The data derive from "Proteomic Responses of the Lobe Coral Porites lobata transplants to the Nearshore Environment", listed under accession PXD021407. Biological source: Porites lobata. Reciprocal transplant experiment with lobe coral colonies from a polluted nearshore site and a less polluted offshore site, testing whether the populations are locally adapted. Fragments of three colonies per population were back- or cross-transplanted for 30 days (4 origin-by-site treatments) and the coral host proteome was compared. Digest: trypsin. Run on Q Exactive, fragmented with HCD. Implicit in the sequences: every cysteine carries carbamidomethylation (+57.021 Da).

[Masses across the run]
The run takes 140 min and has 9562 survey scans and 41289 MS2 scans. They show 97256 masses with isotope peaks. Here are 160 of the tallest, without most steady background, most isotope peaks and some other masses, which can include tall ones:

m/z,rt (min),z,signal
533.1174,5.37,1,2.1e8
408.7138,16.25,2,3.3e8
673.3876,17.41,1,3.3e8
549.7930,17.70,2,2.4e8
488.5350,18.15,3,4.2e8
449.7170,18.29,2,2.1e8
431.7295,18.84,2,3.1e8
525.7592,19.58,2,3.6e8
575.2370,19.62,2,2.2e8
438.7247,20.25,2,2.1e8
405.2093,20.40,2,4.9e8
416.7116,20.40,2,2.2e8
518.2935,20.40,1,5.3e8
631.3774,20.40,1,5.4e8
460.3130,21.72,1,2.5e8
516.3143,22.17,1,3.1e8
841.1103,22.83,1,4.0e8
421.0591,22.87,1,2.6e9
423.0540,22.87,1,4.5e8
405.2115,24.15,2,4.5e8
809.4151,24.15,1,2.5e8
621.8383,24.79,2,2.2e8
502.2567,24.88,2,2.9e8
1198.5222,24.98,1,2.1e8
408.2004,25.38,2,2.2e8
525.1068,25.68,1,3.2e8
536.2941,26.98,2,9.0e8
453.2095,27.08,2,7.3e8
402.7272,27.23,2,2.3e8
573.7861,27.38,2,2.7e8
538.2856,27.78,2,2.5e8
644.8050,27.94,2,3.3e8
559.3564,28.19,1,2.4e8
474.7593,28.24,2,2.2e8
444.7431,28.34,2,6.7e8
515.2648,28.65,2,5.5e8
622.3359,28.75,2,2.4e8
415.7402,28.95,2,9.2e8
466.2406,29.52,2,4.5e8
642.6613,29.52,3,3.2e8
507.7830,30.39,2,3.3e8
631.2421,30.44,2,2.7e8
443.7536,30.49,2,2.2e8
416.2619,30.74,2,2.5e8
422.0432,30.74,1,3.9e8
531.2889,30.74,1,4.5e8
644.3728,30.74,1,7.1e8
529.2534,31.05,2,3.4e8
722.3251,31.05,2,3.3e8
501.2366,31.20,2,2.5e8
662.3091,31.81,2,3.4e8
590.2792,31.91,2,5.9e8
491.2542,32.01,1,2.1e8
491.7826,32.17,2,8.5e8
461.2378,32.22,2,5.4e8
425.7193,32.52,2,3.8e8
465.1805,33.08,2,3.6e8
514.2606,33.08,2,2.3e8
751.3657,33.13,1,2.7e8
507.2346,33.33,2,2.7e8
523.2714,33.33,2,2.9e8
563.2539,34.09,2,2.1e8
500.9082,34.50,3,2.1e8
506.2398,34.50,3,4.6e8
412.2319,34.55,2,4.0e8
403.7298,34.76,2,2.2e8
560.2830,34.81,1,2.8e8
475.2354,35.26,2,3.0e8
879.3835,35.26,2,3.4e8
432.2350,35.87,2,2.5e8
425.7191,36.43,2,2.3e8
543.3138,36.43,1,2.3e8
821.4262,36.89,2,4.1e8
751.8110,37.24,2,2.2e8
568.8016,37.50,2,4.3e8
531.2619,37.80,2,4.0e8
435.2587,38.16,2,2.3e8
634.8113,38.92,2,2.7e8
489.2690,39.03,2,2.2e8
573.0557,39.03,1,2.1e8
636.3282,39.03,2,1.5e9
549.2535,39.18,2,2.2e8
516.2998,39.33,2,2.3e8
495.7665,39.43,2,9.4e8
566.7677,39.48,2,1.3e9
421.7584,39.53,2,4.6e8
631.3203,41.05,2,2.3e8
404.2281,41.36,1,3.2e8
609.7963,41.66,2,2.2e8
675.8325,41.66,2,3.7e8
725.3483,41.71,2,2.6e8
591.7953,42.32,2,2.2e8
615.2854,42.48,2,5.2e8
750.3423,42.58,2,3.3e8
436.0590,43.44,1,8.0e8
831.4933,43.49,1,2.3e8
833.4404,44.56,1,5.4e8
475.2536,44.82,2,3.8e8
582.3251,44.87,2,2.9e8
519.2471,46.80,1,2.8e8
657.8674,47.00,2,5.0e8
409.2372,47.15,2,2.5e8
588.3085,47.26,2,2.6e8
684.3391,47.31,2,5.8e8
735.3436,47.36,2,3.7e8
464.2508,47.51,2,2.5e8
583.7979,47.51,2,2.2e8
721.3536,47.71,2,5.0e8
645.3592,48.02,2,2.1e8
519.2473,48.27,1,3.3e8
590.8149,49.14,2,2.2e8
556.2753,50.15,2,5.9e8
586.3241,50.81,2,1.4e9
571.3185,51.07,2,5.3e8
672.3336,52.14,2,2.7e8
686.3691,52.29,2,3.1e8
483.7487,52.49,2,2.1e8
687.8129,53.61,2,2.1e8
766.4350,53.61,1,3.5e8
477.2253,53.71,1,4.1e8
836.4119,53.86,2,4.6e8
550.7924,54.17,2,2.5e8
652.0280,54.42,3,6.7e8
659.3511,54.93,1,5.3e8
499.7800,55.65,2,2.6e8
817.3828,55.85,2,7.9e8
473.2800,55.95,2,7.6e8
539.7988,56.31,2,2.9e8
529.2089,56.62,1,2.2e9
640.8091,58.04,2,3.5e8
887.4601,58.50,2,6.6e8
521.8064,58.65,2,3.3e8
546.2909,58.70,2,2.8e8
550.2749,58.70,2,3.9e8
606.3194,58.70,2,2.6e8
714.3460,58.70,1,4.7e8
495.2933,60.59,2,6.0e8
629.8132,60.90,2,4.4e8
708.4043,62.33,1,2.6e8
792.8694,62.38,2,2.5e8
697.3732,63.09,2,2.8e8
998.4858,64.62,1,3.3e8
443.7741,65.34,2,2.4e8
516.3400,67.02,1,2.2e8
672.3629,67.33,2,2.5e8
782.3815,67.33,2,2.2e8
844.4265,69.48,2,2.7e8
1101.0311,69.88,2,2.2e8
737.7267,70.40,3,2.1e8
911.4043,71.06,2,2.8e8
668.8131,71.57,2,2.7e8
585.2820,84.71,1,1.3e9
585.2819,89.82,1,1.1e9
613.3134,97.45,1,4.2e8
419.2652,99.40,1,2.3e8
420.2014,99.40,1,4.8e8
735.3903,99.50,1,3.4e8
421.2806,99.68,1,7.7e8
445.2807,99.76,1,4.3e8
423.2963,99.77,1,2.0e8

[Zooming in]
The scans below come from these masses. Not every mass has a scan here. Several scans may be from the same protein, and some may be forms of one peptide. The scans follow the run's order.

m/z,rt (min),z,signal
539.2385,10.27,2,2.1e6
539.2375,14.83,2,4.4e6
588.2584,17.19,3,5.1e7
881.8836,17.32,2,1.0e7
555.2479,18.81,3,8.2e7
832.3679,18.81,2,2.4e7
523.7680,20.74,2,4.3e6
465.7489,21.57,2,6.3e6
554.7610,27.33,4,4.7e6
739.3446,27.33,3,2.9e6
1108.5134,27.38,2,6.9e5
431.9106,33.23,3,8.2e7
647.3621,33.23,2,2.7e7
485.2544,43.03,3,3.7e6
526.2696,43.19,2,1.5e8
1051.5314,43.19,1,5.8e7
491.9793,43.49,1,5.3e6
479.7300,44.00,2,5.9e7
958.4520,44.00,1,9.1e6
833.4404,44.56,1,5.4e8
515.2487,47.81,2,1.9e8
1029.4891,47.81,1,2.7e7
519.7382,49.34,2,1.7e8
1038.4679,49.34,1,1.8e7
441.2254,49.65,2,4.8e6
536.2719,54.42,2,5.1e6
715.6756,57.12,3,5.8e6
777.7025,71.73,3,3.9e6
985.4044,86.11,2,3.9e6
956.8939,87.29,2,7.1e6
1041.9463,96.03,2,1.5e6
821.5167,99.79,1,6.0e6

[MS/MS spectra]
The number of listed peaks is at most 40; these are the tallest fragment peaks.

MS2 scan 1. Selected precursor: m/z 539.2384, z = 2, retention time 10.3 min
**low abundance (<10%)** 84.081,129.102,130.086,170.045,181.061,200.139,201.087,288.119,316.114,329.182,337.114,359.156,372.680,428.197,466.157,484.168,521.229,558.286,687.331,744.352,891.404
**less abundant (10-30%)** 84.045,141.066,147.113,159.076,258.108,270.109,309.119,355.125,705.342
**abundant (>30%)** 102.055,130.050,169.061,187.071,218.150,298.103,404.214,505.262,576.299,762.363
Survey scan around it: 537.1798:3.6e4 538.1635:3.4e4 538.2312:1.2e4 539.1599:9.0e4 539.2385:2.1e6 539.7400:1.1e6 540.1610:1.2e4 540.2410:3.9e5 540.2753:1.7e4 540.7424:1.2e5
Interpreted peaks: 147.113: y1, 218.150: y2, 404.214: y4, 505.262: y5, 576.299: y6, 705.342: y7, 762.363: y8, 891.404: y9, 187.071: b2, 316.114: b3, 129.102: y1-H2O, 130.086: y1-NH3, 200.139: y2-H2O, 329.182: y3-H2O, 558.286: y6-H2O, 687.331: y7-H2O, 744.352: y8-H2O, 372.680: y8-H2O^2, 169.061: b2-H2O, 298.103: b3-H2O, 355.125: b4-H2O, 484.168: b5-H2O, 102.055: a1, 159.076: a2, 288.119: a3, 201.087: EA internal, 258.108: GEA internal, 359.156: GEAT internal, 84.045: imm. E-H2O, 84.081: imm. K-NH3
Peptide call: EGEGEATGEAK
P(correct): 99%
Alternative assignments: -

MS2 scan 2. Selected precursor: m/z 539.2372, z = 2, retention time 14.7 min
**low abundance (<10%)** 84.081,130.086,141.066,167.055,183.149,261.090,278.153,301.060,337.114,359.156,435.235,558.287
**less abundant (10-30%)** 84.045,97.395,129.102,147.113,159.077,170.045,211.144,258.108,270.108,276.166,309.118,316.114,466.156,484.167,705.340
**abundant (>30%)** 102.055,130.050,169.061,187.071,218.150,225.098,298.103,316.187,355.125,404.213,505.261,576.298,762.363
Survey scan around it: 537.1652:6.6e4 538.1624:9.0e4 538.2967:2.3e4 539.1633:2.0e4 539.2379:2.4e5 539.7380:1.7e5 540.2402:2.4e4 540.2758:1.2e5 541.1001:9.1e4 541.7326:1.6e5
Same precursor as scan 1, but 4 min later. Shared peaks include scan 1's b3, y1, y2, y4, y5, y6, y7 and y8.
Interpreted peaks: 147.113: y1, 218.150: y2, 404.213: y4, 505.261: y5, 576.298: y6, 705.340: y7, 762.363: y8, 187.071: b2, 316.114: b3, 129.102: y1-H2O, 130.086: y1-NH3, 558.287: y6-H2O, 169.061: b2-H2O, 298.103: b3-H2O, 355.125: b4-H2O, 484.167: b5-H2O, 102.055: a1, 159.077: a2, 258.108: GEA internal, 359.156: GEAT internal, 84.045: imm. E-H2O, 84.081: imm. K-NH3
Peptide call: EGEGEATGEAK
P(correct): 99%
Alternative assignments: -

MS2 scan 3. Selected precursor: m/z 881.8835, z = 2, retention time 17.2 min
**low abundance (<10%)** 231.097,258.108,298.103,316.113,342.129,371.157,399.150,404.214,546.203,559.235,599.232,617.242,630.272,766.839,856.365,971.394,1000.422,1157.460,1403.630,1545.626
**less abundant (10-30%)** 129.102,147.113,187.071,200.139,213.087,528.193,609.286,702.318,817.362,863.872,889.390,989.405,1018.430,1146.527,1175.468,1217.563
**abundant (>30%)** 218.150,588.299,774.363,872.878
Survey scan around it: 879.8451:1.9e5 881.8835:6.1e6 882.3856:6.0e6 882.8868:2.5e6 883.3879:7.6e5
Interpreted peaks: 147.113: y1, 218.150: y2, 404.214: y4, 588.299: y6, 774.363: y8, 889.390: y9, 1018.430: y10, 1146.527: y11, 1217.563: y12, 609.286: y12^2, 1403.630: y14, 702.318: y14^2, 766.839: y15^2, 817.362: y16^2, 231.097: b2, 546.203: b5, 617.242: b6, 989.405: b9, 1175.468: b11, 1545.626: b15, 129.102: y1-H2O, 200.139: y2-H2O, 1000.422: y10-H2O, 213.087: b2-H2O, 342.129: b3-H2O, 399.150: b4-H2O, 528.193: b5-H2O, 599.232: b6-H2O, 856.365: b8-H2O, 971.394: b9-H2O, 1157.460: b11-H2O, 872.878: precursor-H2O^2, 187.071: EG internal, 258.108: GEA internal, 298.103: EGE-H2O internal, 316.113: EGE internal, 371.157: GEPS internal
Peptide call: ETEGEAKEN[+0.9840]GEPSGEAK
P(correct): 99%
Alternative assignments: -

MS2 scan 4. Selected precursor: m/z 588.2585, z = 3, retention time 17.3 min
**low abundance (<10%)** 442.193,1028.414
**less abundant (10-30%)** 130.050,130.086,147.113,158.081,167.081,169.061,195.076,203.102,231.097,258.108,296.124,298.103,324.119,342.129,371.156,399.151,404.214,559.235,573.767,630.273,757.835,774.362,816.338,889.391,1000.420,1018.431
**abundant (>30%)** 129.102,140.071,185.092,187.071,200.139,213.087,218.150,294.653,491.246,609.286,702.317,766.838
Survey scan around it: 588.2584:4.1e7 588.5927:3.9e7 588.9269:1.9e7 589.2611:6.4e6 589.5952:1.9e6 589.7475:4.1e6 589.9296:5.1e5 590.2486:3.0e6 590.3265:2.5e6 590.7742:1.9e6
Same neutral mass as scan 3, at another charge and at about the same time. The peaks in common include scan 3's y2, y4, y8, y9, y10, y12^2, y14^2 and y15^2.
Interpreted peaks: 147.113: y1, 218.150: y2, 404.214: y4, 491.246: y5, 294.653: y6^2, 774.362: y8, 889.391: y9, 1018.431: y10, 573.767: y11^2, 609.286: y12^2, 702.317: y14^2, 766.838: y15^2, 231.097: b2, 129.102: y1-H2O, 130.086: y1-NH3, 200.139: y2-H2O, 1000.420: y10-H2O, 757.835: y15-H2O^2, 213.087: b2-H2O, 342.129: b3-H2O, 399.151: b4-H2O, 1028.414: b10-H2O, 203.102: a2, 167.081: PS-H2O internal, 169.061: EG-H2O internal, 185.092: PS internal, 187.071: EG internal, 258.108: GEA internal, 371.156: GEPS internal, 442.193: PSGEA internal
Peptide call: ETEGEAKEN[+0.9840]GEPSGEAK
P(correct): 99%
Alternative assignments: -

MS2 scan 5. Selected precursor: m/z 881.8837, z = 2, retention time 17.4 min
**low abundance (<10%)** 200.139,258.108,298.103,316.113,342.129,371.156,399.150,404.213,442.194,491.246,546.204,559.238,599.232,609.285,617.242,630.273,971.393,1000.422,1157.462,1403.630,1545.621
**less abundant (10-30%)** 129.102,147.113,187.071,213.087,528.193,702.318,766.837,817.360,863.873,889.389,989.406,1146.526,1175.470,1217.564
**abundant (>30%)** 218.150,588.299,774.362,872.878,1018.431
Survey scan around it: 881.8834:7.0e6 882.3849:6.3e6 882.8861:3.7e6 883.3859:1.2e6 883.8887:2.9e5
Same precursor as scan 3 and at about the same time. Recurring here: that scan's y10, y11, y12, y12^2, y14, y14^2, y15^2 and y16^2.
Interpreted peaks: 147.113: y1, 218.150: y2, 404.213: y4, 491.246: y5, 588.299: y6, 774.362: y8, 889.389: y9, 1018.431: y10, 1146.526: y11, 1217.564: y12, 609.285: y12^2, 1403.630: y14, 702.318: y14^2, 766.837: y15^2, 817.360: y16^2, 546.204: b5, 617.242: b6, 989.406: b9, 1175.470: b11, 1545.621: b15, 129.102: y1-H2O, 200.139: y2-H2O, 1000.422: y10-H2O, 213.087: b2-H2O, 342.129: b3-H2O, 399.150: b4-H2O, 528.193: b5-H2O, 599.232: b6-H2O, 971.393: b9-H2O, 1157.462: b11-H2O, 872.878: precursor-H2O^2, 187.071: EG internal, 258.108: GEA internal, 298.103: EGE-H2O internal, 316.113: EGE internal, 371.156: GEPS internal, 442.194: PSGEA internal
Peptide call: ETEGEAKEN[+0.9840]GEPSGEAK
P(correct): 99%
Alternative assignments: -

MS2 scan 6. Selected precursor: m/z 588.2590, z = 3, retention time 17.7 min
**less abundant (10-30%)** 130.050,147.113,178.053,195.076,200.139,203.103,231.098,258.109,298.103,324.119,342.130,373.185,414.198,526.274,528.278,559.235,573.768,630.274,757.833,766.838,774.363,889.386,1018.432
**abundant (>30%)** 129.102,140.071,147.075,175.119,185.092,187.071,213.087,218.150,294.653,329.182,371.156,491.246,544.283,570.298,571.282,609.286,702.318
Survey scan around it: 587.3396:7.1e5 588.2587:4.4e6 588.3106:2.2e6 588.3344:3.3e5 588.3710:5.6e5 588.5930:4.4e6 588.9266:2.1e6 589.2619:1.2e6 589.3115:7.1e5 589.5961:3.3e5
Same precursor as scan 4 and at about the same time. The peaks in common include scan 4's y6^2, y8, y9, y10, y11^2, y12^2, y14^2 and y15^2.
Interpreted peaks: 147.113: y1, 218.150: y2, 491.246: y5, 294.653: y6^2, 774.363: y8, 889.386: y9, 1018.432: y10, 573.768: y11^2, 609.286: y12^2, 702.318: y14^2, 766.838: y15^2, 231.098: b2, 129.102: y1-H2O, 200.139: y2-H2O, 329.182: y3-H2O, 757.833: y15-H2O^2, 213.087: b2-H2O, 342.130: b3-H2O, 203.103: a2, 185.092: PS internal, 187.071: EG internal, 258.109: GEA internal, 371.156: GEPS internal
Peptide call: ETEGEAKEN[+0.9840]GEPSGEAK
P(correct): 99%
Alternative assignments: -

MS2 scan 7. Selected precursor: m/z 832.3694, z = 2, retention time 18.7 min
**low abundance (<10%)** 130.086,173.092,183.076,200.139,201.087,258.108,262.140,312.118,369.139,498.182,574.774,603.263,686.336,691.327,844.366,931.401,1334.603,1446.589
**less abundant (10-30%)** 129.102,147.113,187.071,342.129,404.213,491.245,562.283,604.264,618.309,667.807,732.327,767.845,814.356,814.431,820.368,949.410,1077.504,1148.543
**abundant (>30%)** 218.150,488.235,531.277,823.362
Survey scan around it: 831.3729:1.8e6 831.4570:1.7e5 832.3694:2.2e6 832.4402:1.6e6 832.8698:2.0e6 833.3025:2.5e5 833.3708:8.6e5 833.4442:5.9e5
Interpreted peaks: 147.113: y1, 218.150: y2, 404.213: y4, 491.245: y5, 562.283: y6, 691.327: y7, 820.368: y8, 949.410: y9, 1077.504: y10, 1148.543: y11, 574.774: y11^2, 1334.603: y13, 667.807: y13^2, 732.327: y14^2, 767.845: y15^2, 201.087: b2, 844.366: b8, 1446.589: b14, 129.102: y1-H2O, 130.086: y1-NH3, 200.139: y2-H2O, 931.401: y9-H2O, 183.076: b2-H2O, 312.118: b3-H2O, 369.139: b4-H2O, 498.182: b5-H2O, 173.092: a2, 823.362: precursor-H2O^2, 187.071: EG internal, 258.108: AEG internal
Peptide call: EAEGEAKEEEASGEAK
P(correct): 99%
Alternative assignments: -

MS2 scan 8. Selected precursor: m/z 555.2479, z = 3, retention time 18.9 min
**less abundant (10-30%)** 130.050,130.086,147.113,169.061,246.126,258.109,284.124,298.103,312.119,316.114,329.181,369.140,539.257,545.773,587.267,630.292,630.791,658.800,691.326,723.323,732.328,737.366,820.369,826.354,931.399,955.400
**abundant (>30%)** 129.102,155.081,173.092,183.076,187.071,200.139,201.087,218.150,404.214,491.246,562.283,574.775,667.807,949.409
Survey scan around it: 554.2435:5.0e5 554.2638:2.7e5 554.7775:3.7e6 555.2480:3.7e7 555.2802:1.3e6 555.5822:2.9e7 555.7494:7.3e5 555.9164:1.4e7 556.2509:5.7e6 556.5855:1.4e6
The same neutral mass as scan 7, in a different charge state and at about the same time. The peaks in common include that scan's y5, y6, y7, y8, y9, y11^2, y13^2 and y14^2.
Interpreted peaks: 147.113: y1, 218.150: y2, 404.214: y4, 491.246: y5, 246.126: y5^2, 562.283: y6, 691.326: y7, 820.369: y8, 949.409: y9, 539.257: y10^2, 574.775: y11^2, 667.807: y13^2, 732.328: y14^2, 201.087: b2, 129.102: y1-H2O, 130.086: y1-NH3, 200.139: y2-H2O, 329.181: y3-H2O, 931.399: y9-H2O, 630.292: y12-H2O^2, 658.800: y13-H2O^2, 723.323: y14-H2O^2, 183.076: b2-H2O, 312.119: b3-H2O, 369.140: b4-H2O, 826.354: b8-H2O, 955.400: b9-H2O, 173.092: a2, 169.061: EG-H2O internal, 187.071: EG internal, 258.109: AEG internal, 298.103: EGE-H2O internal, 316.114: EGE internal, 630.791: y12-H2O^2 13C
Peptide call: EAEGEAKEEEASGEAK
P(correct): 99%
Alternative assignments: -

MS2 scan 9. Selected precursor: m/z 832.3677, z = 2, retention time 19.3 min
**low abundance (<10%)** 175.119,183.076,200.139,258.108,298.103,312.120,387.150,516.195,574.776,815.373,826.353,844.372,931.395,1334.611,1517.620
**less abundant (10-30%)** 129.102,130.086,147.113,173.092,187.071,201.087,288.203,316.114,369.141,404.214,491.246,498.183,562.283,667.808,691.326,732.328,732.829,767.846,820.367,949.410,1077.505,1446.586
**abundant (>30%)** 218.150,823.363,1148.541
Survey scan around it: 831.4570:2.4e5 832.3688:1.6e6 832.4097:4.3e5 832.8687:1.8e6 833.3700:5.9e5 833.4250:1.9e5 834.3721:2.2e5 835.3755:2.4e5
The same neutral mass as scan 8, in a different charge state and at about the same time. Recurring here: that scan's y5, y6, y7, y8, y9, y11^2, y13^2 and y14^2.
Interpreted peaks: 147.113: y1, 218.150: y2, 404.214: y4, 491.246: y5, 562.283: y6, 691.326: y7, 820.367: y8, 949.410: y9, 1077.505: y10, 1148.541: y11, 574.776: y11^2, 1334.611: y13, 667.808: y13^2, 732.328: y14^2, 767.846: y15^2, 201.087: b2, 387.150: b4, 516.195: b5, 844.372: b8, 1446.586: b14, 1517.620: b15, 129.102: y1-H2O, 130.086: y1-NH3, 200.139: y2-H2O, 931.395: y9-H2O, 183.076: b2-H2O, 312.120: b3-H2O, 369.141: b4-H2O, 498.183: b5-H2O, 826.353: b8-H2O, 173.092: a2, 823.363: precursor-H2O^2, 187.071: EG internal, 258.108: AEG internal, 298.103: EGE-H2O internal, 316.114: EGE internal, 732.829: y14^2 13C
Peptide call: EAEGEAKEEEASGEAK
P(correct): 99%
Alternative assignments: -

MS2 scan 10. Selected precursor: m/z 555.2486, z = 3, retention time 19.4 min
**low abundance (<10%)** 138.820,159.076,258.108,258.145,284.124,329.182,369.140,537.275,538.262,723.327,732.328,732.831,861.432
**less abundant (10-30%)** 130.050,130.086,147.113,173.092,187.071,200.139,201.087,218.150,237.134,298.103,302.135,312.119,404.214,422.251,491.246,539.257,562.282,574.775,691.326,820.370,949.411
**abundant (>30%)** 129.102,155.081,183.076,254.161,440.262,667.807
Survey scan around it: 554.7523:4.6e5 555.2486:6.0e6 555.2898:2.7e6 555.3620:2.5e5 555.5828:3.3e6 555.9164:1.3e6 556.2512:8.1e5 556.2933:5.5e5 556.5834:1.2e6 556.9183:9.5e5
Same neutral mass as scan 7, in a different charge state. The peaks in common include that scan's y5, y6, y7, y8, y9, y11^2, y13^2 and y14^2.
Interpreted peaks: 147.113: y1, 218.150: y2, 404.214: y4, 491.246: y5, 562.282: y6, 691.326: y7, 820.370: y8, 949.411: y9, 539.257: y10^2, 574.775: y11^2, 667.807: y13^2, 732.328: y14^2, 201.087: b2, 129.102: y1-H2O, 130.086: y1-NH3, 200.139: y2-H2O, 329.182: y3-H2O, 723.327: y14-H2O^2, 183.076: b2-H2O, 312.119: b3-H2O, 369.140: b4-H2O, 173.092: a2, 302.135: a3, 159.076: AS internal, 187.071: EG internal, 258.108: AEG internal, 258.145: KE internal, 732.831: y14^2 13C
Peptide call: EAEGEAKEEEASGEAK
P(correct): 99%
Alternative assignments: -

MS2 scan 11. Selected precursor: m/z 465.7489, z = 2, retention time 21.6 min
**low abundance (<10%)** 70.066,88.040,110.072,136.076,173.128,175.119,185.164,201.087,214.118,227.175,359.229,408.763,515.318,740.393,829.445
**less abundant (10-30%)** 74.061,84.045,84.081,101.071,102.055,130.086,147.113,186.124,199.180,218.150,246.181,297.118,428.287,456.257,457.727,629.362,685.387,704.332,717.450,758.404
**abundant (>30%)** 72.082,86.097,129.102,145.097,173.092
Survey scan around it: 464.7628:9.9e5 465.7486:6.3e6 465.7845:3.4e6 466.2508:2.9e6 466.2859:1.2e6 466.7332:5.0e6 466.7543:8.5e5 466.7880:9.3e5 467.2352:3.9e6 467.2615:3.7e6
Interpreted peaks: 147.113: y1, 218.150: y2, 428.287: y4, 515.318: y5, 629.362: y6, 758.404: y7, 829.445: y8, 173.092: b2, 129.102: y1-H2O, 130.086: y1-NH3, 740.393: y7-H2O, 74.061: a1, 145.097: a2, 201.087: AE internal, 70.066: imm. P, 84.045: imm. E-H2O, 84.081: imm. K-NH3, 86.097: imm. L/I, 102.055: imm. E
Peptide call: TAENSPLAK
P(correct): 99%
Alternative assignments: -

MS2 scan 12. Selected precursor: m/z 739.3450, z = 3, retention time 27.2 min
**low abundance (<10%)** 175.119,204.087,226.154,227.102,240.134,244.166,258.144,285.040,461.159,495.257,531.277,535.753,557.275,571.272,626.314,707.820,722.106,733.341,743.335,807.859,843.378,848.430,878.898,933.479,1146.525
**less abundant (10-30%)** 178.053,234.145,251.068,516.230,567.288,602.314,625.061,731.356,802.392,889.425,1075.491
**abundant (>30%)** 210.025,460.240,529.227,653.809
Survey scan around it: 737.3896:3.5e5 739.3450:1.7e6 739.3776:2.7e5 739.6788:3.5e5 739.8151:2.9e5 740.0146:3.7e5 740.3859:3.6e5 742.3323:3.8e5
Interpreted peaks: 234.145: y2, 460.240: y4, 531.277: y5, 602.314: y6, 731.356: y7, 802.392: y8, 889.425: y9, 1075.491: y11, 1146.525: y12, 258.144: b2, 516.230: b4, 535.753: b9^2, 571.272: b10^2, 707.820: b13^2, 743.335: b14^2, 807.859: b15^2, 843.378: b16^2, 878.898: b17^2, 240.134: b2-H2O, 733.341: precursor-H2O^3, 626.314: PKEEAA internal
Peptide call: KEEEPKEEAAGESAEAAPESK
P(correct): 99%
Alternative assignments: -

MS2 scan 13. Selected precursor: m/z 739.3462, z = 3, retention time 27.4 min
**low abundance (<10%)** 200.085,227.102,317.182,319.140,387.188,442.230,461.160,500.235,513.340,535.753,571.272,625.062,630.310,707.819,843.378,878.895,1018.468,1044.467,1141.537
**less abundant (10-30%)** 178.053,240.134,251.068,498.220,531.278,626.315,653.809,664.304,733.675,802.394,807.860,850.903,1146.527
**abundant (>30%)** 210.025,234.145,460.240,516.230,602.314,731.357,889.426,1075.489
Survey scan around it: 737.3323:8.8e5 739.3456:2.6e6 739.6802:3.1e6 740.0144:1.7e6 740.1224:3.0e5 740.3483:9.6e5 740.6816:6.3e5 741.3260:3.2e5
The same precursor as scan 12 and at about the same time. The peaks in common include scan 12's y4, y5, y6, y7, y8, y9, y11 and y12.
Interpreted peaks: 234.145: y2, 460.240: y4, 531.278: y5, 602.314: y6, 731.357: y7, 802.394: y8, 889.426: y9, 1018.468: y10, 1075.489: y11, 1146.527: y12, 850.903: y17^2, 1044.467: y20^2, 387.188: b3, 516.230: b4, 500.235: b8^2, 535.753: b9^2, 1141.537: b10, 571.272: b10^2, 664.304: b12^2, 707.819: b13^2, 807.860: b15^2, 843.378: b16^2, 878.895: b17^2, 442.230: y4-H2O, 240.134: b2-H2O, 498.220: b4-H2O, 733.675: precursor-NH3^3, 227.102: EP internal, 626.315: PKEEAA internal
Peptide call: KEEEPKEEAAGESAEAAPESK
P(correct): 99%
Alternative assignments: -

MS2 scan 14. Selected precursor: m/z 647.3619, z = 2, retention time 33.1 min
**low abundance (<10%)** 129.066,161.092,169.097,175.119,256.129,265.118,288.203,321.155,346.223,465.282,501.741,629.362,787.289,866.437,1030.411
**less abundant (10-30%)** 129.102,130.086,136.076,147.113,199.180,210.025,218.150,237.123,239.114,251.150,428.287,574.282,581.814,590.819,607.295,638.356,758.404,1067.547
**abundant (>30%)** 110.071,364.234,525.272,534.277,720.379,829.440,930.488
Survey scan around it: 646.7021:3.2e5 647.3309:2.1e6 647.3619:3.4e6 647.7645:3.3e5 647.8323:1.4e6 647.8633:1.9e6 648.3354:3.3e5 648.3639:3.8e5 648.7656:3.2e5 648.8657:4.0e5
Compared with scan 11, this peptide measures about 363.23 Da heavier. Shared peaks include that scan's y1, y2, y4, y6, y7 and y8.
Interpreted peaks: 147.113: y1, 218.150: y2, 428.287: y4, 629.362: y6, 758.404: y7, 829.440: y8, 930.488: y9, 1067.547: y10, 534.277: y10^2, 590.819: y11^2, 364.234: b3, 465.282: b4, 866.437: b8, 129.102: y1-H2O, 130.086: y1-NH3, 525.272: y10-H2O^2, 581.814: y11-H2O^2, 346.223: b3-H2O, 199.180: a2, 638.356: precursor-H2O^2, 239.114: HT internal, 251.150: LH internal, 110.071: imm. H
Peptide call: LLHTAENSPLAK
P(correct): 99%
Alternative assignments: -

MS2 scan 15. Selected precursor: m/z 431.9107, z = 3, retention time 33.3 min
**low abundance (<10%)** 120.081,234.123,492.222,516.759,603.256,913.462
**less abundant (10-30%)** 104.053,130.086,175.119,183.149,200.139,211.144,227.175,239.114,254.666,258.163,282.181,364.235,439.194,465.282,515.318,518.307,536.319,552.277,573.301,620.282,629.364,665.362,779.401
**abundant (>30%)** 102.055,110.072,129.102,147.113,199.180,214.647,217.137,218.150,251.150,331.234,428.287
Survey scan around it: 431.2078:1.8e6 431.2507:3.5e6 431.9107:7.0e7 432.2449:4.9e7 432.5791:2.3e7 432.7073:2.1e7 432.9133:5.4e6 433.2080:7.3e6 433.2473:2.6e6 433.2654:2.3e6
The same neutral mass as scan 14, in a different charge state and at about the same time. Recurring here: scan 14's b3, b4, y1, y2, y4 and y6.
Interpreted peaks: 147.113: y1, 218.150: y2, 331.234: y3, 428.287: y4, 214.647: y4^2, 515.318: y5, 258.163: y5^2, 629.364: y6, 227.175: b2, 364.235: b3, 465.282: b4, 536.319: b5, 665.362: b6, 779.401: b7, 129.102: y1-H2O, 130.086: y1-NH3, 200.139: y2-H2O, 913.462: y9-NH3, 518.307: b5-H2O, 199.180: a2, 183.149: PL-CO internal, 211.144: PL internal, 239.114: HT internal, 251.150: LH internal, 282.181: PLA internal, 439.194: HTAE internal, 102.055: imm. E, 110.072: imm. H
Peptide call: LLHTAENSPLAK
P(correct): 99%
Alternative assignments: -

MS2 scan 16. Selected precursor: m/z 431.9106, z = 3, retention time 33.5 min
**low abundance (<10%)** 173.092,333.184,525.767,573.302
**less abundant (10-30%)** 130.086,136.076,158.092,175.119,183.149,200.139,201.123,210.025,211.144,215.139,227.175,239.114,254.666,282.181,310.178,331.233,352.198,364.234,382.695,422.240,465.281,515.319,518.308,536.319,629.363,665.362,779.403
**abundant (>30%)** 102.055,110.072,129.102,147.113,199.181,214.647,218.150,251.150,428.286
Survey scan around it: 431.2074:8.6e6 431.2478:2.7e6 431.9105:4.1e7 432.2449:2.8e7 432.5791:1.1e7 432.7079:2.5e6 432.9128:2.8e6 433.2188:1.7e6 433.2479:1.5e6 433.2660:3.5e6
Same precursor as scan 15 and at about the same time. Recurring here: that scan's b7, y1, y2, y3, y4, y4^2, y5 and y6.
Interpreted peaks: 147.113: y1, 218.150: y2, 331.233: y3, 428.286: y4, 214.647: y4^2, 515.319: y5, 629.363: y6, 227.175: b2, 364.234: b3, 465.281: b4, 536.319: b5, 665.362: b6, 333.184: b6^2, 779.403: b7, 129.102: y1-H2O, 130.086: y1-NH3, 200.139: y2-H2O, 201.123: y2-NH3, 525.767: y10-NH3^2, 518.308: b5-H2O, 199.181: a2, 173.092: TA internal, 183.149: PL-CO internal, 211.144: PL internal, 239.114: HT internal, 251.150: LH internal, 282.181: PLA internal, 352.198: LHT internal, 102.055: imm. E, 110.072: imm. H
Peptide call: LLHTAENSPLAK
P(correct): 99%
Alternative assignments: -

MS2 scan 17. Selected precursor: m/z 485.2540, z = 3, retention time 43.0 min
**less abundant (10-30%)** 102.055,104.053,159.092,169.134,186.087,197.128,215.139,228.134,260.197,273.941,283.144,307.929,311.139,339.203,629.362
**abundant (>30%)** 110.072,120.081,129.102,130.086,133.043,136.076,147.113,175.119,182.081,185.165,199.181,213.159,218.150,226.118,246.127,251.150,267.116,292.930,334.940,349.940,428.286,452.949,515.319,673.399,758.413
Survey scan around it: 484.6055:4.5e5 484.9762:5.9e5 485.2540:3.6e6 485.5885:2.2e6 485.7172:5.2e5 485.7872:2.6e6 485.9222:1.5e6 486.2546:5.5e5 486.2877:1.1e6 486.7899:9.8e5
Compared with scan 15, the neutral mass is about 160.03 Da heavier. Shared peaks include that scan's y1, y2, y4, y5 and y6.
Interpreted peaks: 147.113: y1, 218.150: y2, 428.286: y4, 515.319: y5, 629.362: y6, 129.102: y1-H2O, 130.086: y1-NH3, 133.043: a1, 246.127: a2, 102.055: imm. E, 110.072: imm. H
Peptide call: CLLHTAENSPLAK
P(correct): 99%
Alternative assignments: -

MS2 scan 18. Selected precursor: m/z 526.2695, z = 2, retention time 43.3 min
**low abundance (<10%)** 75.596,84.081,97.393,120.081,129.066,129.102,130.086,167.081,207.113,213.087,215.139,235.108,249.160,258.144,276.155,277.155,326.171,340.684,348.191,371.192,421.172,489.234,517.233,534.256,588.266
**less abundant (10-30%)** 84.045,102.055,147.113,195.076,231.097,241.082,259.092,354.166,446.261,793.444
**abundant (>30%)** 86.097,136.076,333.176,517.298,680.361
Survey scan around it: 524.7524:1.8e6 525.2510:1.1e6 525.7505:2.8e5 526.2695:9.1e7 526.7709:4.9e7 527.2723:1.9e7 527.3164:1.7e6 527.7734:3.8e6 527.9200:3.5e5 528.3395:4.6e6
Interpreted peaks: 147.113: y1, 276.155: y2, 333.176: y3, 446.261: y4, 517.298: y5, 680.361: y6, 340.684: y6^2, 793.444: y7, 259.092: b2, 129.102: y1-H2O, 130.086: y1-NH3, 258.144: y2-H2O, 241.082: b2-H2O, 354.166: b3-H2O, 517.233: b4-H2O, 588.266: b5-H2O, 102.055: a1, 231.097: a2, 207.113: YA-CO internal, 235.108: YA internal, 249.160: IY-CO internal, 277.155: IY internal, 348.191: IYA internal, 371.192: AIGE internal, 84.045: imm. E-H2O, 84.081: imm. K-NH3, 86.097: imm. L/I, 136.076: imm. Y
Peptide call: EEIYAIGEK
P(correct): 99%
Alternative assignments: -

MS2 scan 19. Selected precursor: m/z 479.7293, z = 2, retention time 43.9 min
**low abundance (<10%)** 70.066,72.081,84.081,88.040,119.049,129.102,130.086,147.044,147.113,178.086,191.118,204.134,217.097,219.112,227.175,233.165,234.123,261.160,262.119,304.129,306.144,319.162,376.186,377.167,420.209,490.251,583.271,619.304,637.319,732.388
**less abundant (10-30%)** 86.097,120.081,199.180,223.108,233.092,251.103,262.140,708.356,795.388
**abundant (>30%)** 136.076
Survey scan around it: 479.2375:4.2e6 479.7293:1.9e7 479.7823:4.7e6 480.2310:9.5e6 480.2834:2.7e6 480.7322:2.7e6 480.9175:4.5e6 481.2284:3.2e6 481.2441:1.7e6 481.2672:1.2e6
Interpreted peaks: 147.113: y1, 262.140: y2, 377.167: y3, 490.251: y4, 637.319: y5, 319.162: y5^2, 708.356: y6, 795.388: y7, 251.103: b2, 129.102: y1-H2O, 130.086: y1-NH3, 619.304: y5-H2O, 233.092: b2-H2O, 304.129: b3-H2O, 223.108: a2, 191.118: AF-CO internal, 219.112: AF internal, 233.165: FL-CO internal, 261.160: FL internal, 306.144: SAF internal, 376.186: FLD internal, 84.081: imm. K-NH3, 86.097: imm. L/I, 88.040: imm. D, 120.081: imm. F, 136.076: imm. Y
Peptide call: YSAFLDDK
P(correct): 99%
Alternative assignments: -

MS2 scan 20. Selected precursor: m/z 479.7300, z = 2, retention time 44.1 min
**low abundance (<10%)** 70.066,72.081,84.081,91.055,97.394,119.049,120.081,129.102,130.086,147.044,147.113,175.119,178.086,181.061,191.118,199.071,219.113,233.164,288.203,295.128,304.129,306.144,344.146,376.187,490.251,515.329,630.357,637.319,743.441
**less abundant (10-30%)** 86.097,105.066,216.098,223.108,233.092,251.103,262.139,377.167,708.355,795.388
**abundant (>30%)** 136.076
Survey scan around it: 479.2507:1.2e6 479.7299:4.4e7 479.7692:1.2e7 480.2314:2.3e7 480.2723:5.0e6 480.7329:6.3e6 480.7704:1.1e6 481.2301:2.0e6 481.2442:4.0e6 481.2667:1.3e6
The same precursor as scan 19 and at about the same time. The peaks in common include that scan's b2, y1, y2, y3, y4, y5, y6 and y7.
Interpreted peaks: 147.113: y1, 262.139: y2, 377.167: y3, 490.251: y4, 637.319: y5, 708.355: y6, 795.388: y7, 251.103: b2, 129.102: y1-H2O, 130.086: y1-NH3, 233.092: b2-H2O, 304.129: b3-H2O, 223.108: a2, 191.118: AF-CO internal, 219.113: AF internal, 306.144: SAF internal, 344.146: LDD internal, 376.187: FLD internal, 84.081: imm. K-NH3, 86.097: imm. L/I, 120.081: imm. F, 136.076: imm. Y
Peptide call: YSAFLDDK
P(correct): 99%
Alternative assignments: -

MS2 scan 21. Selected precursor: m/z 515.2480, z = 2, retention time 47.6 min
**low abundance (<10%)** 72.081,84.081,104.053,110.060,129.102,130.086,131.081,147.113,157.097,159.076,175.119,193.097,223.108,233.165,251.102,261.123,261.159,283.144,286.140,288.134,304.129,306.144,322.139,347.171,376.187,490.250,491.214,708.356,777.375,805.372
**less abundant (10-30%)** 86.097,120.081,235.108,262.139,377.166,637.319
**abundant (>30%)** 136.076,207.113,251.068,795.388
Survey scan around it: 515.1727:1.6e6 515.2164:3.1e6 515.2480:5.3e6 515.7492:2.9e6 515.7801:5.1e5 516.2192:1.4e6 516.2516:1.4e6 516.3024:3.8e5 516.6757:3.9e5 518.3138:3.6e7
Against scan 20, the neutral mass is about 71.04 Da heavier. The peaks in common include scan 20's y1, y2, y3, y4, y5, y6 and y7. Moved by the same mass: that scan's b2 to 322.139 (b3 here).
Interpreted peaks: 147.113: y1, 262.139: y2, 377.166: y3, 490.250: y4, 637.319: y5, 708.356: y6, 795.388: y7, 235.108: b2, 322.139: b3, 129.102: y1-H2O, 130.086: y1-NH3, 777.375: y7-H2O, 304.129: b3-H2O, 207.113: a2, 131.081: SA-CO internal, 159.076: SA internal, 223.108: YS-CO internal, 233.165: FL-CO internal, 251.102: YS internal, 261.159: FL internal, 288.134: SAF-H2O internal, 306.144: SAF internal, 376.187: FLD internal, 491.214: FLDD internal, 84.081: imm. K-NH3, 86.097: imm. L/I, 120.081: imm. F, 136.076: imm. Y
Peptide call: AYSAFLDDK
P(correct): 99%
Alternative assignments: -

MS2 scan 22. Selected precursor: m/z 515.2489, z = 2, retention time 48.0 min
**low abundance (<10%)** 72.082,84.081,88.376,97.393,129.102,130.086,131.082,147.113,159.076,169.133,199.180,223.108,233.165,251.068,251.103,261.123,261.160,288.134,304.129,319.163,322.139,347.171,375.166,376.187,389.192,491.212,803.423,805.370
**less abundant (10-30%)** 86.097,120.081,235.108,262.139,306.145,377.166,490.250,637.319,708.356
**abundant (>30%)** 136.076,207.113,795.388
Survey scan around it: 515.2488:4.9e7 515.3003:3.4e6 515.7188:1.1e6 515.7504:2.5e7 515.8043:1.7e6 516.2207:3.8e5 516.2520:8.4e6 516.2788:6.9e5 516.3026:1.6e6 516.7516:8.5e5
The same precursor as scan 21 and at about the same time. The peaks in common include that scan's b3, y1, y2, y3, y4, y5, y6 and y7.
Interpreted peaks: 147.113: y1, 262.139: y2, 377.166: y3, 490.250: y4, 637.319: y5, 319.163: y5^2, 708.356: y6, 795.388: y7, 235.108: b2, 322.139: b3, 129.102: y1-H2O, 130.086: y1-NH3, 389.192: y7-H2O^2, 304.129: b3-H2O, 375.166: b4-H2O, 207.113: a2, 131.082: SA-CO internal, 159.076: SA internal, 223.108: YS-CO internal, 233.165: FL-CO internal, 251.103: YS internal, 261.160: FL internal, 288.134: SAF-H2O internal, 306.145: SAF internal, 376.187: FLD internal, 491.212: FLDD internal, 84.081: imm. K-NH3, 86.097: imm. L/I, 120.081: imm. F, 136.076: imm. Y
Peptide call: AYSAFLDDK
P(correct): 99%
Alternative assignments: -

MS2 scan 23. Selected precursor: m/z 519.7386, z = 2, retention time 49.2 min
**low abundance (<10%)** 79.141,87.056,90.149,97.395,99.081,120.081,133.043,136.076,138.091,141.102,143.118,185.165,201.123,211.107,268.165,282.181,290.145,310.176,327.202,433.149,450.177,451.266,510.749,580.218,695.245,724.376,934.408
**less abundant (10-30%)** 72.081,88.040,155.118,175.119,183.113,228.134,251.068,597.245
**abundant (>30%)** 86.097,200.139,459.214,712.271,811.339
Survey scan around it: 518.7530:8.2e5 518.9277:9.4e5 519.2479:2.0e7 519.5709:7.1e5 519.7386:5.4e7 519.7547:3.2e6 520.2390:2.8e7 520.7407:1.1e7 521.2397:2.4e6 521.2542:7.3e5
Interpreted peaks: 175.119: y1, 290.145: y2, 450.177: y3, 597.245: y4, 712.271: y5, 811.339: y6, 228.134: b2, 327.202: b3, 433.149: y3-NH3, 580.218: y4-NH3, 695.245: y5-NH3, 211.107: b2-NH3, 310.176: b3-NH3, 87.056: a1, 200.139: a2, 72.081: imm. V, 86.097: imm. L/I, 88.040: imm. D, 120.081: imm. F, 133.043: imm. C(cam)
Peptide call: NLVDFCDR
P(correct): 99%
Alternative assignments: -

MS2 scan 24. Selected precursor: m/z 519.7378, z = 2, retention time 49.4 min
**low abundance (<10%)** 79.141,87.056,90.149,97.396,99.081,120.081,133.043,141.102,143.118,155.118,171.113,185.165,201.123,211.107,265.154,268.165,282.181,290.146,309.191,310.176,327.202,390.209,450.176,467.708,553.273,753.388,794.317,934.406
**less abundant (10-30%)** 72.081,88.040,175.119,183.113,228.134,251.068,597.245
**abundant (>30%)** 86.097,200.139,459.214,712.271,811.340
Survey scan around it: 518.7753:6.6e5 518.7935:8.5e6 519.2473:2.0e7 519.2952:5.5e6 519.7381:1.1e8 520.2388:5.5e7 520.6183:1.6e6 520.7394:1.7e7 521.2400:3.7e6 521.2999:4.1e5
The same precursor as scan 23 and at about the same time. Shared peaks include that scan's b2, b3, y1, y2, y3, y4, y5 and y6.
Interpreted peaks: 175.119: y1, 290.146: y2, 450.176: y3, 597.245: y4, 712.271: y5, 811.340: y6, 228.134: b2, 327.202: b3, 794.317: y6-NH3, 211.107: b2-NH3, 309.191: b3-H2O, 310.176: b3-NH3, 87.056: a1, 200.139: a2, 72.081: imm. V, 86.097: imm. L/I, 88.040: imm. D, 120.081: imm. F, 133.043: imm. C(cam)
Peptide call: NLVDFCDR
P(correct): 99%
Alternative assignments: -

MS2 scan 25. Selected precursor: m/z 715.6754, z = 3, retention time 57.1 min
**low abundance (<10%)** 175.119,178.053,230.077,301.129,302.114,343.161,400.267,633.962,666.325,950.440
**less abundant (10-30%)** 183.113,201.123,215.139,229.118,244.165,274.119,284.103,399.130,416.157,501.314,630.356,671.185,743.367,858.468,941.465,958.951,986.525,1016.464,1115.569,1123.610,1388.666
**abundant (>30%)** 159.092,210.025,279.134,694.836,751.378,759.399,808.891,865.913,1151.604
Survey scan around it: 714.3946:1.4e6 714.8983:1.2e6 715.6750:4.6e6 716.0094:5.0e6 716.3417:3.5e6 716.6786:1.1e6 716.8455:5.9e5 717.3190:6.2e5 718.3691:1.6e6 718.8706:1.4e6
Interpreted peaks: 244.165: y2, 400.267: y3, 501.314: y4, 630.356: y5, 759.399: y6, 858.468: y7, 986.525: y8, 1115.569: y9, 666.325: y11^2, 1388.666: y12, 694.836: y12^2, 751.378: y13^2, 808.891: y14^2, 865.913: y15^2, 958.951: y16^2, 1016.464: y17^2, 229.118: b2, 950.440: y16-NH3^2, 201.123: a2, 230.077: ND internal, 274.119: DW-CO internal, 301.129: WN internal, 302.114: DW internal, 343.161: NDL internal, 416.157: DWN internal, 159.092: imm. W
Peptide call: LDWNDLGSEEQVEETRPK
P(correct): 99%
Alternative assignments: -

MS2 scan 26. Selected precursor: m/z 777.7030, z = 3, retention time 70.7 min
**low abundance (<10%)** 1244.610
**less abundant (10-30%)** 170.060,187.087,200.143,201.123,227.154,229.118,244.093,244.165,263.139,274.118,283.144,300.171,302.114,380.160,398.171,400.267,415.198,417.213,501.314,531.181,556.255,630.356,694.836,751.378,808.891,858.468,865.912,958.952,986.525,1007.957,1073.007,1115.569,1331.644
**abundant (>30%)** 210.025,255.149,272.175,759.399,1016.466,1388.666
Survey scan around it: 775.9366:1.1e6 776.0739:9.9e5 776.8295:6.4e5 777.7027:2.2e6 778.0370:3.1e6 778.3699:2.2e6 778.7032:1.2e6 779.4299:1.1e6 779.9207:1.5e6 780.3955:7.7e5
Against scan 25, this peptide measures about 186.08 Da heavier. Recurring here: scan 25's y9, y12, y12^2, y13^2, y14^2, y15^2, y16^2 and y17^2. Moved by the same mass: scan 25's b2 to 415.198 (b3 here).
Interpreted peaks: 244.165: y2, 400.267: y3, 501.314: y4, 630.356: y5, 759.399: y6, 858.468: y7, 986.525: y8, 1115.569: y9, 1244.610: y10, 1331.644: y11, 1388.666: y12, 694.836: y12^2, 751.378: y13^2, 808.891: y14^2, 865.912: y15^2, 958.952: y16^2, 1016.466: y17^2, 1073.007: y18^2, 300.171: b2, 415.198: b3, 1007.957: y17-NH3^2, 272.175: a2, 201.123: LD-CO internal, 229.118: LD internal, 274.118: DW-CO internal, 302.114: DW internal, 531.181: DWND internal
Peptide call: WLDWNDLGSEEQVEETRPK
P(correct): 99%
Alternative assignments: -

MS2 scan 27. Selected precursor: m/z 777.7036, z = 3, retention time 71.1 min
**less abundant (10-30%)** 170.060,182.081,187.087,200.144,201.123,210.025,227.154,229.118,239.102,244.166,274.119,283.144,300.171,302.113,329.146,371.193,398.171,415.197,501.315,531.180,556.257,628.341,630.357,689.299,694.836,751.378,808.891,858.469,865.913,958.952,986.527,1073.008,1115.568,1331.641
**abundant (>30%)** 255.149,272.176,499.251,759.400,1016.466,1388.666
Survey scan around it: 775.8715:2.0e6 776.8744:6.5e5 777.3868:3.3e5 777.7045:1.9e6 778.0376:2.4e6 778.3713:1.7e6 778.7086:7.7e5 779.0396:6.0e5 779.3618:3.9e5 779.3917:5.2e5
Same precursor as scan 26 and at about the same time. Shared peaks include that scan's y12, y12^2, y13^2, y14^2, y15^2, y16^2, y17^2 and y18^2.
Interpreted peaks: 244.166: y2, 501.315: y4, 630.357: y5, 759.400: y6, 858.469: y7, 986.527: y8, 1115.568: y9, 1331.641: y11, 1388.666: y12, 694.836: y12^2, 751.378: y13^2, 808.891: y14^2, 865.913: y15^2, 958.952: y16^2, 1016.466: y17^2, 1073.008: y18^2, 300.171: b2, 415.197: b3, 272.176: a2, 201.123: LD-CO internal, 229.118: LD internal, 274.119: DW-CO internal, 302.113: DW internal, 531.180: DWND internal
Peptide call: WLDWNDLGSEEQVEETRPK
P(correct): 99%
Alternative assignments: -

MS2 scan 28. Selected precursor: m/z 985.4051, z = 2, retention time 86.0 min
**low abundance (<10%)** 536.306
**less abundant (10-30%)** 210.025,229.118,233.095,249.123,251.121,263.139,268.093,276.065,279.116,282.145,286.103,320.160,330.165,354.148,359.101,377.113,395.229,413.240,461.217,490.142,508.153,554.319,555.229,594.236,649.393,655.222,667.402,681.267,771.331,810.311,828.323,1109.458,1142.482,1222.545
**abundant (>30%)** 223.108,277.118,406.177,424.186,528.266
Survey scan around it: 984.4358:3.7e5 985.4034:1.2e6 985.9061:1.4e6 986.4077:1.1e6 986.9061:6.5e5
Interpreted peaks: 223.108: y2, 354.148: y3, 1142.482: y10, 277.118: b2, 424.186: b3, 828.323: b7, 406.177: b3-H2O, 681.267: b6-H2O, 810.311: b7-H2O, 1109.458: b10-H2O, 1222.545: b11-H2O, 249.123: a2, 229.118: ID internal, 233.095: TM internal, 251.121: MF-CO internal, 276.065: DC internal, 279.116: MF internal, 330.165: TID internal, 359.101: DCT-H2O internal, 377.113: DCT internal, 413.240: PTTI internal, 508.153: DCTM internal, 528.266: PTTID internal
Peptide call: EFFM[+15.9949]GAEPTTIDCTMFG
P(correct): 90%
Alternative assignments: -

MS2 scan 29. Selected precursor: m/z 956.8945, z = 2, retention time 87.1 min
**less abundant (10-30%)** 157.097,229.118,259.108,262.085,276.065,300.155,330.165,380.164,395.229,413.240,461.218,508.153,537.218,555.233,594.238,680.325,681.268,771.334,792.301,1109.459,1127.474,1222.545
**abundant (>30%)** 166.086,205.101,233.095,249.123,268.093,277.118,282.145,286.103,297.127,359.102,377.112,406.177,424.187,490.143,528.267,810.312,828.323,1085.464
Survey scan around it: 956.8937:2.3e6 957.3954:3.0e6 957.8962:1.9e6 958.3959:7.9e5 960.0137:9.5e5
Relative to scan 28, this peptide measures about 57.02 Da lighter. The peaks in common include scan 28's b2, b3 and b7. Shifted by that mass: scan 28's y2 to 166.086 (y1 here), y3 to 297.127 (y2 here), y10 to 1085.464 (y9 here).
Interpreted peaks: 166.086: y1, 297.127: y2, 1085.464: y9, 277.118: b2, 424.187: b3, 828.323: b7, 1127.474: b10, 380.164: y3-H2O, 259.108: b2-H2O, 406.177: b3-H2O, 681.268: b6-H2O, 810.312: b7-H2O, 1109.459: b10-H2O, 1222.545: b11-H2O, 249.123: a2, 205.101: TM-CO internal, 229.118: ID internal, 233.095: TM internal, 262.085: CT internal, 276.065: DC internal, 282.145: PTT-H2O internal, 300.155: PTT internal, 330.165: TID internal, 359.102: DCT-H2O internal, 377.112: DCT internal, 413.240: PTTI internal, 508.153: DCTM internal, 528.267: PTTID internal
Peptide call: EFFM[+15.9949]GAEPTTIDCTMF
P(correct): 90%
Alternative assignments: -

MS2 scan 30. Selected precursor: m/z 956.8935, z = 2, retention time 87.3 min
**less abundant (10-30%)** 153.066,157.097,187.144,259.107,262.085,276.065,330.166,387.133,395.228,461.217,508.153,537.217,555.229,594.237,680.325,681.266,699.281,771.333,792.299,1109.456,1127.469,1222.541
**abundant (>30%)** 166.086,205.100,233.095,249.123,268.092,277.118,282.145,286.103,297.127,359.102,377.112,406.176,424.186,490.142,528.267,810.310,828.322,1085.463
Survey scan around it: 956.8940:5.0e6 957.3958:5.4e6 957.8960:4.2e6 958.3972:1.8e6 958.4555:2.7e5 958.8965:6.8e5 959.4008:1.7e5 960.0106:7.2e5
The same precursor as scan 29 and at about the same time. Recurring here: scan 29's b2, b3, b7, b10, y1, y2 and y9.
Interpreted peaks: 166.086: y1, 297.127: y2, 1085.463: y9, 277.118: b2, 424.186: b3, 699.281: b6, 828.322: b7, 1127.469: b10, 259.107: b2-H2O, 406.176: b3-H2O, 681.266: b6-H2O, 810.310: b7-H2O, 1109.456: b10-H2O, 1222.541: b11-H2O, 249.123: a2, 205.100: TM-CO internal, 233.095: TM internal, 262.085: CT internal, 276.065: DC internal, 330.166: TID internal, 359.102: DCT-H2O internal, 377.112: DCT internal, 508.153: DCTM internal, 528.267: PTTID internal
Peptide call: EFFM[+15.9949]GAEPTTIDCTMF
P(correct): 90%
Alternative assignments: -

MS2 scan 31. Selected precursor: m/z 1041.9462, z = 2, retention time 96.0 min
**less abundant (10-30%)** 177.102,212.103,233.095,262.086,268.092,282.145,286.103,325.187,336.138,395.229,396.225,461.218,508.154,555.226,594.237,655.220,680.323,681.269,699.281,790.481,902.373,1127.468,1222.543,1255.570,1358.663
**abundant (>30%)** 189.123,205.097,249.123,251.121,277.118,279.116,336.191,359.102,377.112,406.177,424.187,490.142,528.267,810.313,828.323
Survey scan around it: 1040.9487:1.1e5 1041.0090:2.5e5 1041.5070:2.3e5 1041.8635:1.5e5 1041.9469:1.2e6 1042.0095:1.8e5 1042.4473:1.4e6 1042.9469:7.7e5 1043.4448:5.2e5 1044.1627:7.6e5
Relative to scan 28, the neutral mass is about 113.08 Da heavier. Shared peaks include scan 28's b2, b3 and b7. Shifted by that mass: scan 28's y2 to 336.191 (y3 here), y10 to 1255.570 (y11 here).
Interpreted peaks: 189.123: y2, 336.191: y3, 1255.570: y11, 277.118: b2, 424.187: b3, 699.281: b6, 828.323: b7, 1127.468: b10, 406.177: b3-H2O, 681.269: b6-H2O, 810.313: b7-H2O, 1222.543: b11-H2O, 249.123: a2, 177.102: FG-CO internal, 205.097: FG internal, 233.095: TM internal, 251.121: MF-CO internal, 262.086: CT internal, 279.116: MF internal, 336.138: MFG internal, 359.102: DCT-H2O internal, 377.112: DCT internal, 508.154: DCTM internal, 528.267: PTTID internal
Peptide call: EFFM[+15.9949]GAEPTTIDCTMFGL
P(correct): 90%
Alternative assignments: -

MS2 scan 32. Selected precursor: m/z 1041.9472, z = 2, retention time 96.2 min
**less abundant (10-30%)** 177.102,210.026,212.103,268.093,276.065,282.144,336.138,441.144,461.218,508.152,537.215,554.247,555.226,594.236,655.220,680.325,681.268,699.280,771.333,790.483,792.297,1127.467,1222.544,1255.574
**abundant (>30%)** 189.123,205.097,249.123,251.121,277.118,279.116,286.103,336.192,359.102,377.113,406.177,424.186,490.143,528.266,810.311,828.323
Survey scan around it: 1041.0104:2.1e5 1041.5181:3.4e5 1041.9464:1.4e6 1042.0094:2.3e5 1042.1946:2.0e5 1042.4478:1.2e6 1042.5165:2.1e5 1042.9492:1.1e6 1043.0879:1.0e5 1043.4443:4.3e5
Same precursor as scan 31 and at about the same time. Recurring here: that scan's b2, b3, b6, b7, b10, y2, y3 and y11.
Interpreted peaks: 189.123: y2, 336.192: y3, 1255.574: y11, 277.118: b2, 424.186: b3, 699.280: b6, 828.323: b7, 1127.467: b10, 406.177: b3-H2O, 681.268: b6-H2O, 810.311: b7-H2O, 1222.544: b11-H2O, 249.123: a2, 177.102: FG-CO internal, 205.097: FG internal, 251.121: MF-CO internal, 276.065: DC internal, 279.116: MF internal, 336.138: MFG internal, 359.102: DCT-H2O internal, 377.113: DCT internal, 508.152: DCTM internal, 528.266: PTTID internal
Peptide call: EFFM[+15.9949]GAEPTTIDCTMFGL
P(correct): 90%
Alternative assignments: -

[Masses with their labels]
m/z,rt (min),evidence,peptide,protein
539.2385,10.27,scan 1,EGEGEATGEAK,Failed axon connections protein (A0ABN8NQE3)
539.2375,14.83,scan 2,EGEGEATGEAK,Failed axon connections protein (A0ABN8NQE3)
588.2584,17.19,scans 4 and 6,ETEGEAKEN[+0.9840]GEPSGEAK,Failed axon connections protein (A0ABN8NQE3)
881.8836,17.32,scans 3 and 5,ETEGEAKEN[+0.9840]GEPSGEAK,Failed axon connections protein (A0ABN8NQE3)
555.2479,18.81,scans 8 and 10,EAEGEAKEEEASGEAK,Failed axon connections protein (A0ABN8NQE3)
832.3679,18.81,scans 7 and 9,EAEGEAKEEEASGEAK,Failed axon connections protein (A0ABN8NQE3)
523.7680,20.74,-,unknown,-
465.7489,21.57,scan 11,TAENSPLAK,Failed axon connections protein (A0ABN8NQE3)
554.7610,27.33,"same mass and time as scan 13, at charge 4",KEEEPKEEAAGESAEAAPESK,Failed axon connections protein (A0ABN8NQE3)
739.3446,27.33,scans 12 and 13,KEEEPKEEAAGESAEAAPESK,Failed axon connections protein (A0ABN8NQE3)
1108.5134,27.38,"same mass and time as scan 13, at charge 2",KEEEPKEEAAGESAEAAPESK,Failed axon connections protein (A0ABN8NQE3)
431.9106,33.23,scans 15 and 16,LLHTAENSPLAK,Failed axon connections protein (A0ABN8NQE3)
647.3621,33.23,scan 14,LLHTAENSPLAK,Failed axon connections protein (A0ABN8NQE3)
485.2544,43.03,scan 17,CLLHTAENSPLAK,Failed axon connections protein (A0ABN8NQE3)
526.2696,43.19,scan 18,EEIYAIGEK,Failed axon connections protein (A0ABN8NQE3)
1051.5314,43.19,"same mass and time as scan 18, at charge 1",EEIYAIGEK,Failed axon connections protein (A0ABN8NQE3)
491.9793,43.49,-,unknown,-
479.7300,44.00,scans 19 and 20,YSAFLDDK,Failed axon connections protein (A0ABN8NQE3)
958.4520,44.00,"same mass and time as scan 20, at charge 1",YSAFLDDK,Failed axon connections protein (A0ABN8NQE3)
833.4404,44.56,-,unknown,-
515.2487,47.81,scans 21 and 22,AYSAFLDDK,Failed axon connections protein (A0ABN8NQE3)
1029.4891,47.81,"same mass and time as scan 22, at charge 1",AYSAFLDDK,Failed axon connections protein (A0ABN8NQE3)
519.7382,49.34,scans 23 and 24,NLVDFCDR,Failed axon connections protein (A0ABN8NQE3)
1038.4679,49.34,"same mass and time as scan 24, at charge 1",NLVDFCDR,Failed axon connections protein (A0ABN8NQE3)
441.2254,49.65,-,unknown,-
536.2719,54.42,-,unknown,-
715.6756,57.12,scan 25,LDWNDLGSEEQVEETRPK,Failed axon connections protein (A0ABN8NQE3)
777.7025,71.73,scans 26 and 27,WLDWNDLGSEEQVEETRPK,Failed axon connections protein (A0ABN8NQE3)
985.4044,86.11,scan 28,EFFM[+15.9949]GAEPTTIDCTMFG,Failed axon connections protein (A0ABN8NQE3)
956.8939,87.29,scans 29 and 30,EFFM[+15.9949]GAEPTTIDCTMF,Failed axon connections protein (A0ABN8NQE3)
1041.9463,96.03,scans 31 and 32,EFFM[+15.9949]GAEPTTIDCTMFGL,Failed axon connections protein (A0ABN8NQE3)
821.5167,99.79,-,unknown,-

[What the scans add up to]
- Scans 1, 2, 3, 4, 5, 6, 7, 8, 9, 10, 11, 12, 13, 14, 15, 16, 17, 18, 19, 20, 21, 22, 23, 24, 25, 26, 27, 28, 29, 30, 31 and 32: 16 peptides of Failed axon connections protein (PLOB_00025530, A0ABN8NQE3). These scans cover residues 223-231, 235-261, 264-276, 284-291, 297-315 and 337-401 of its 422 residues.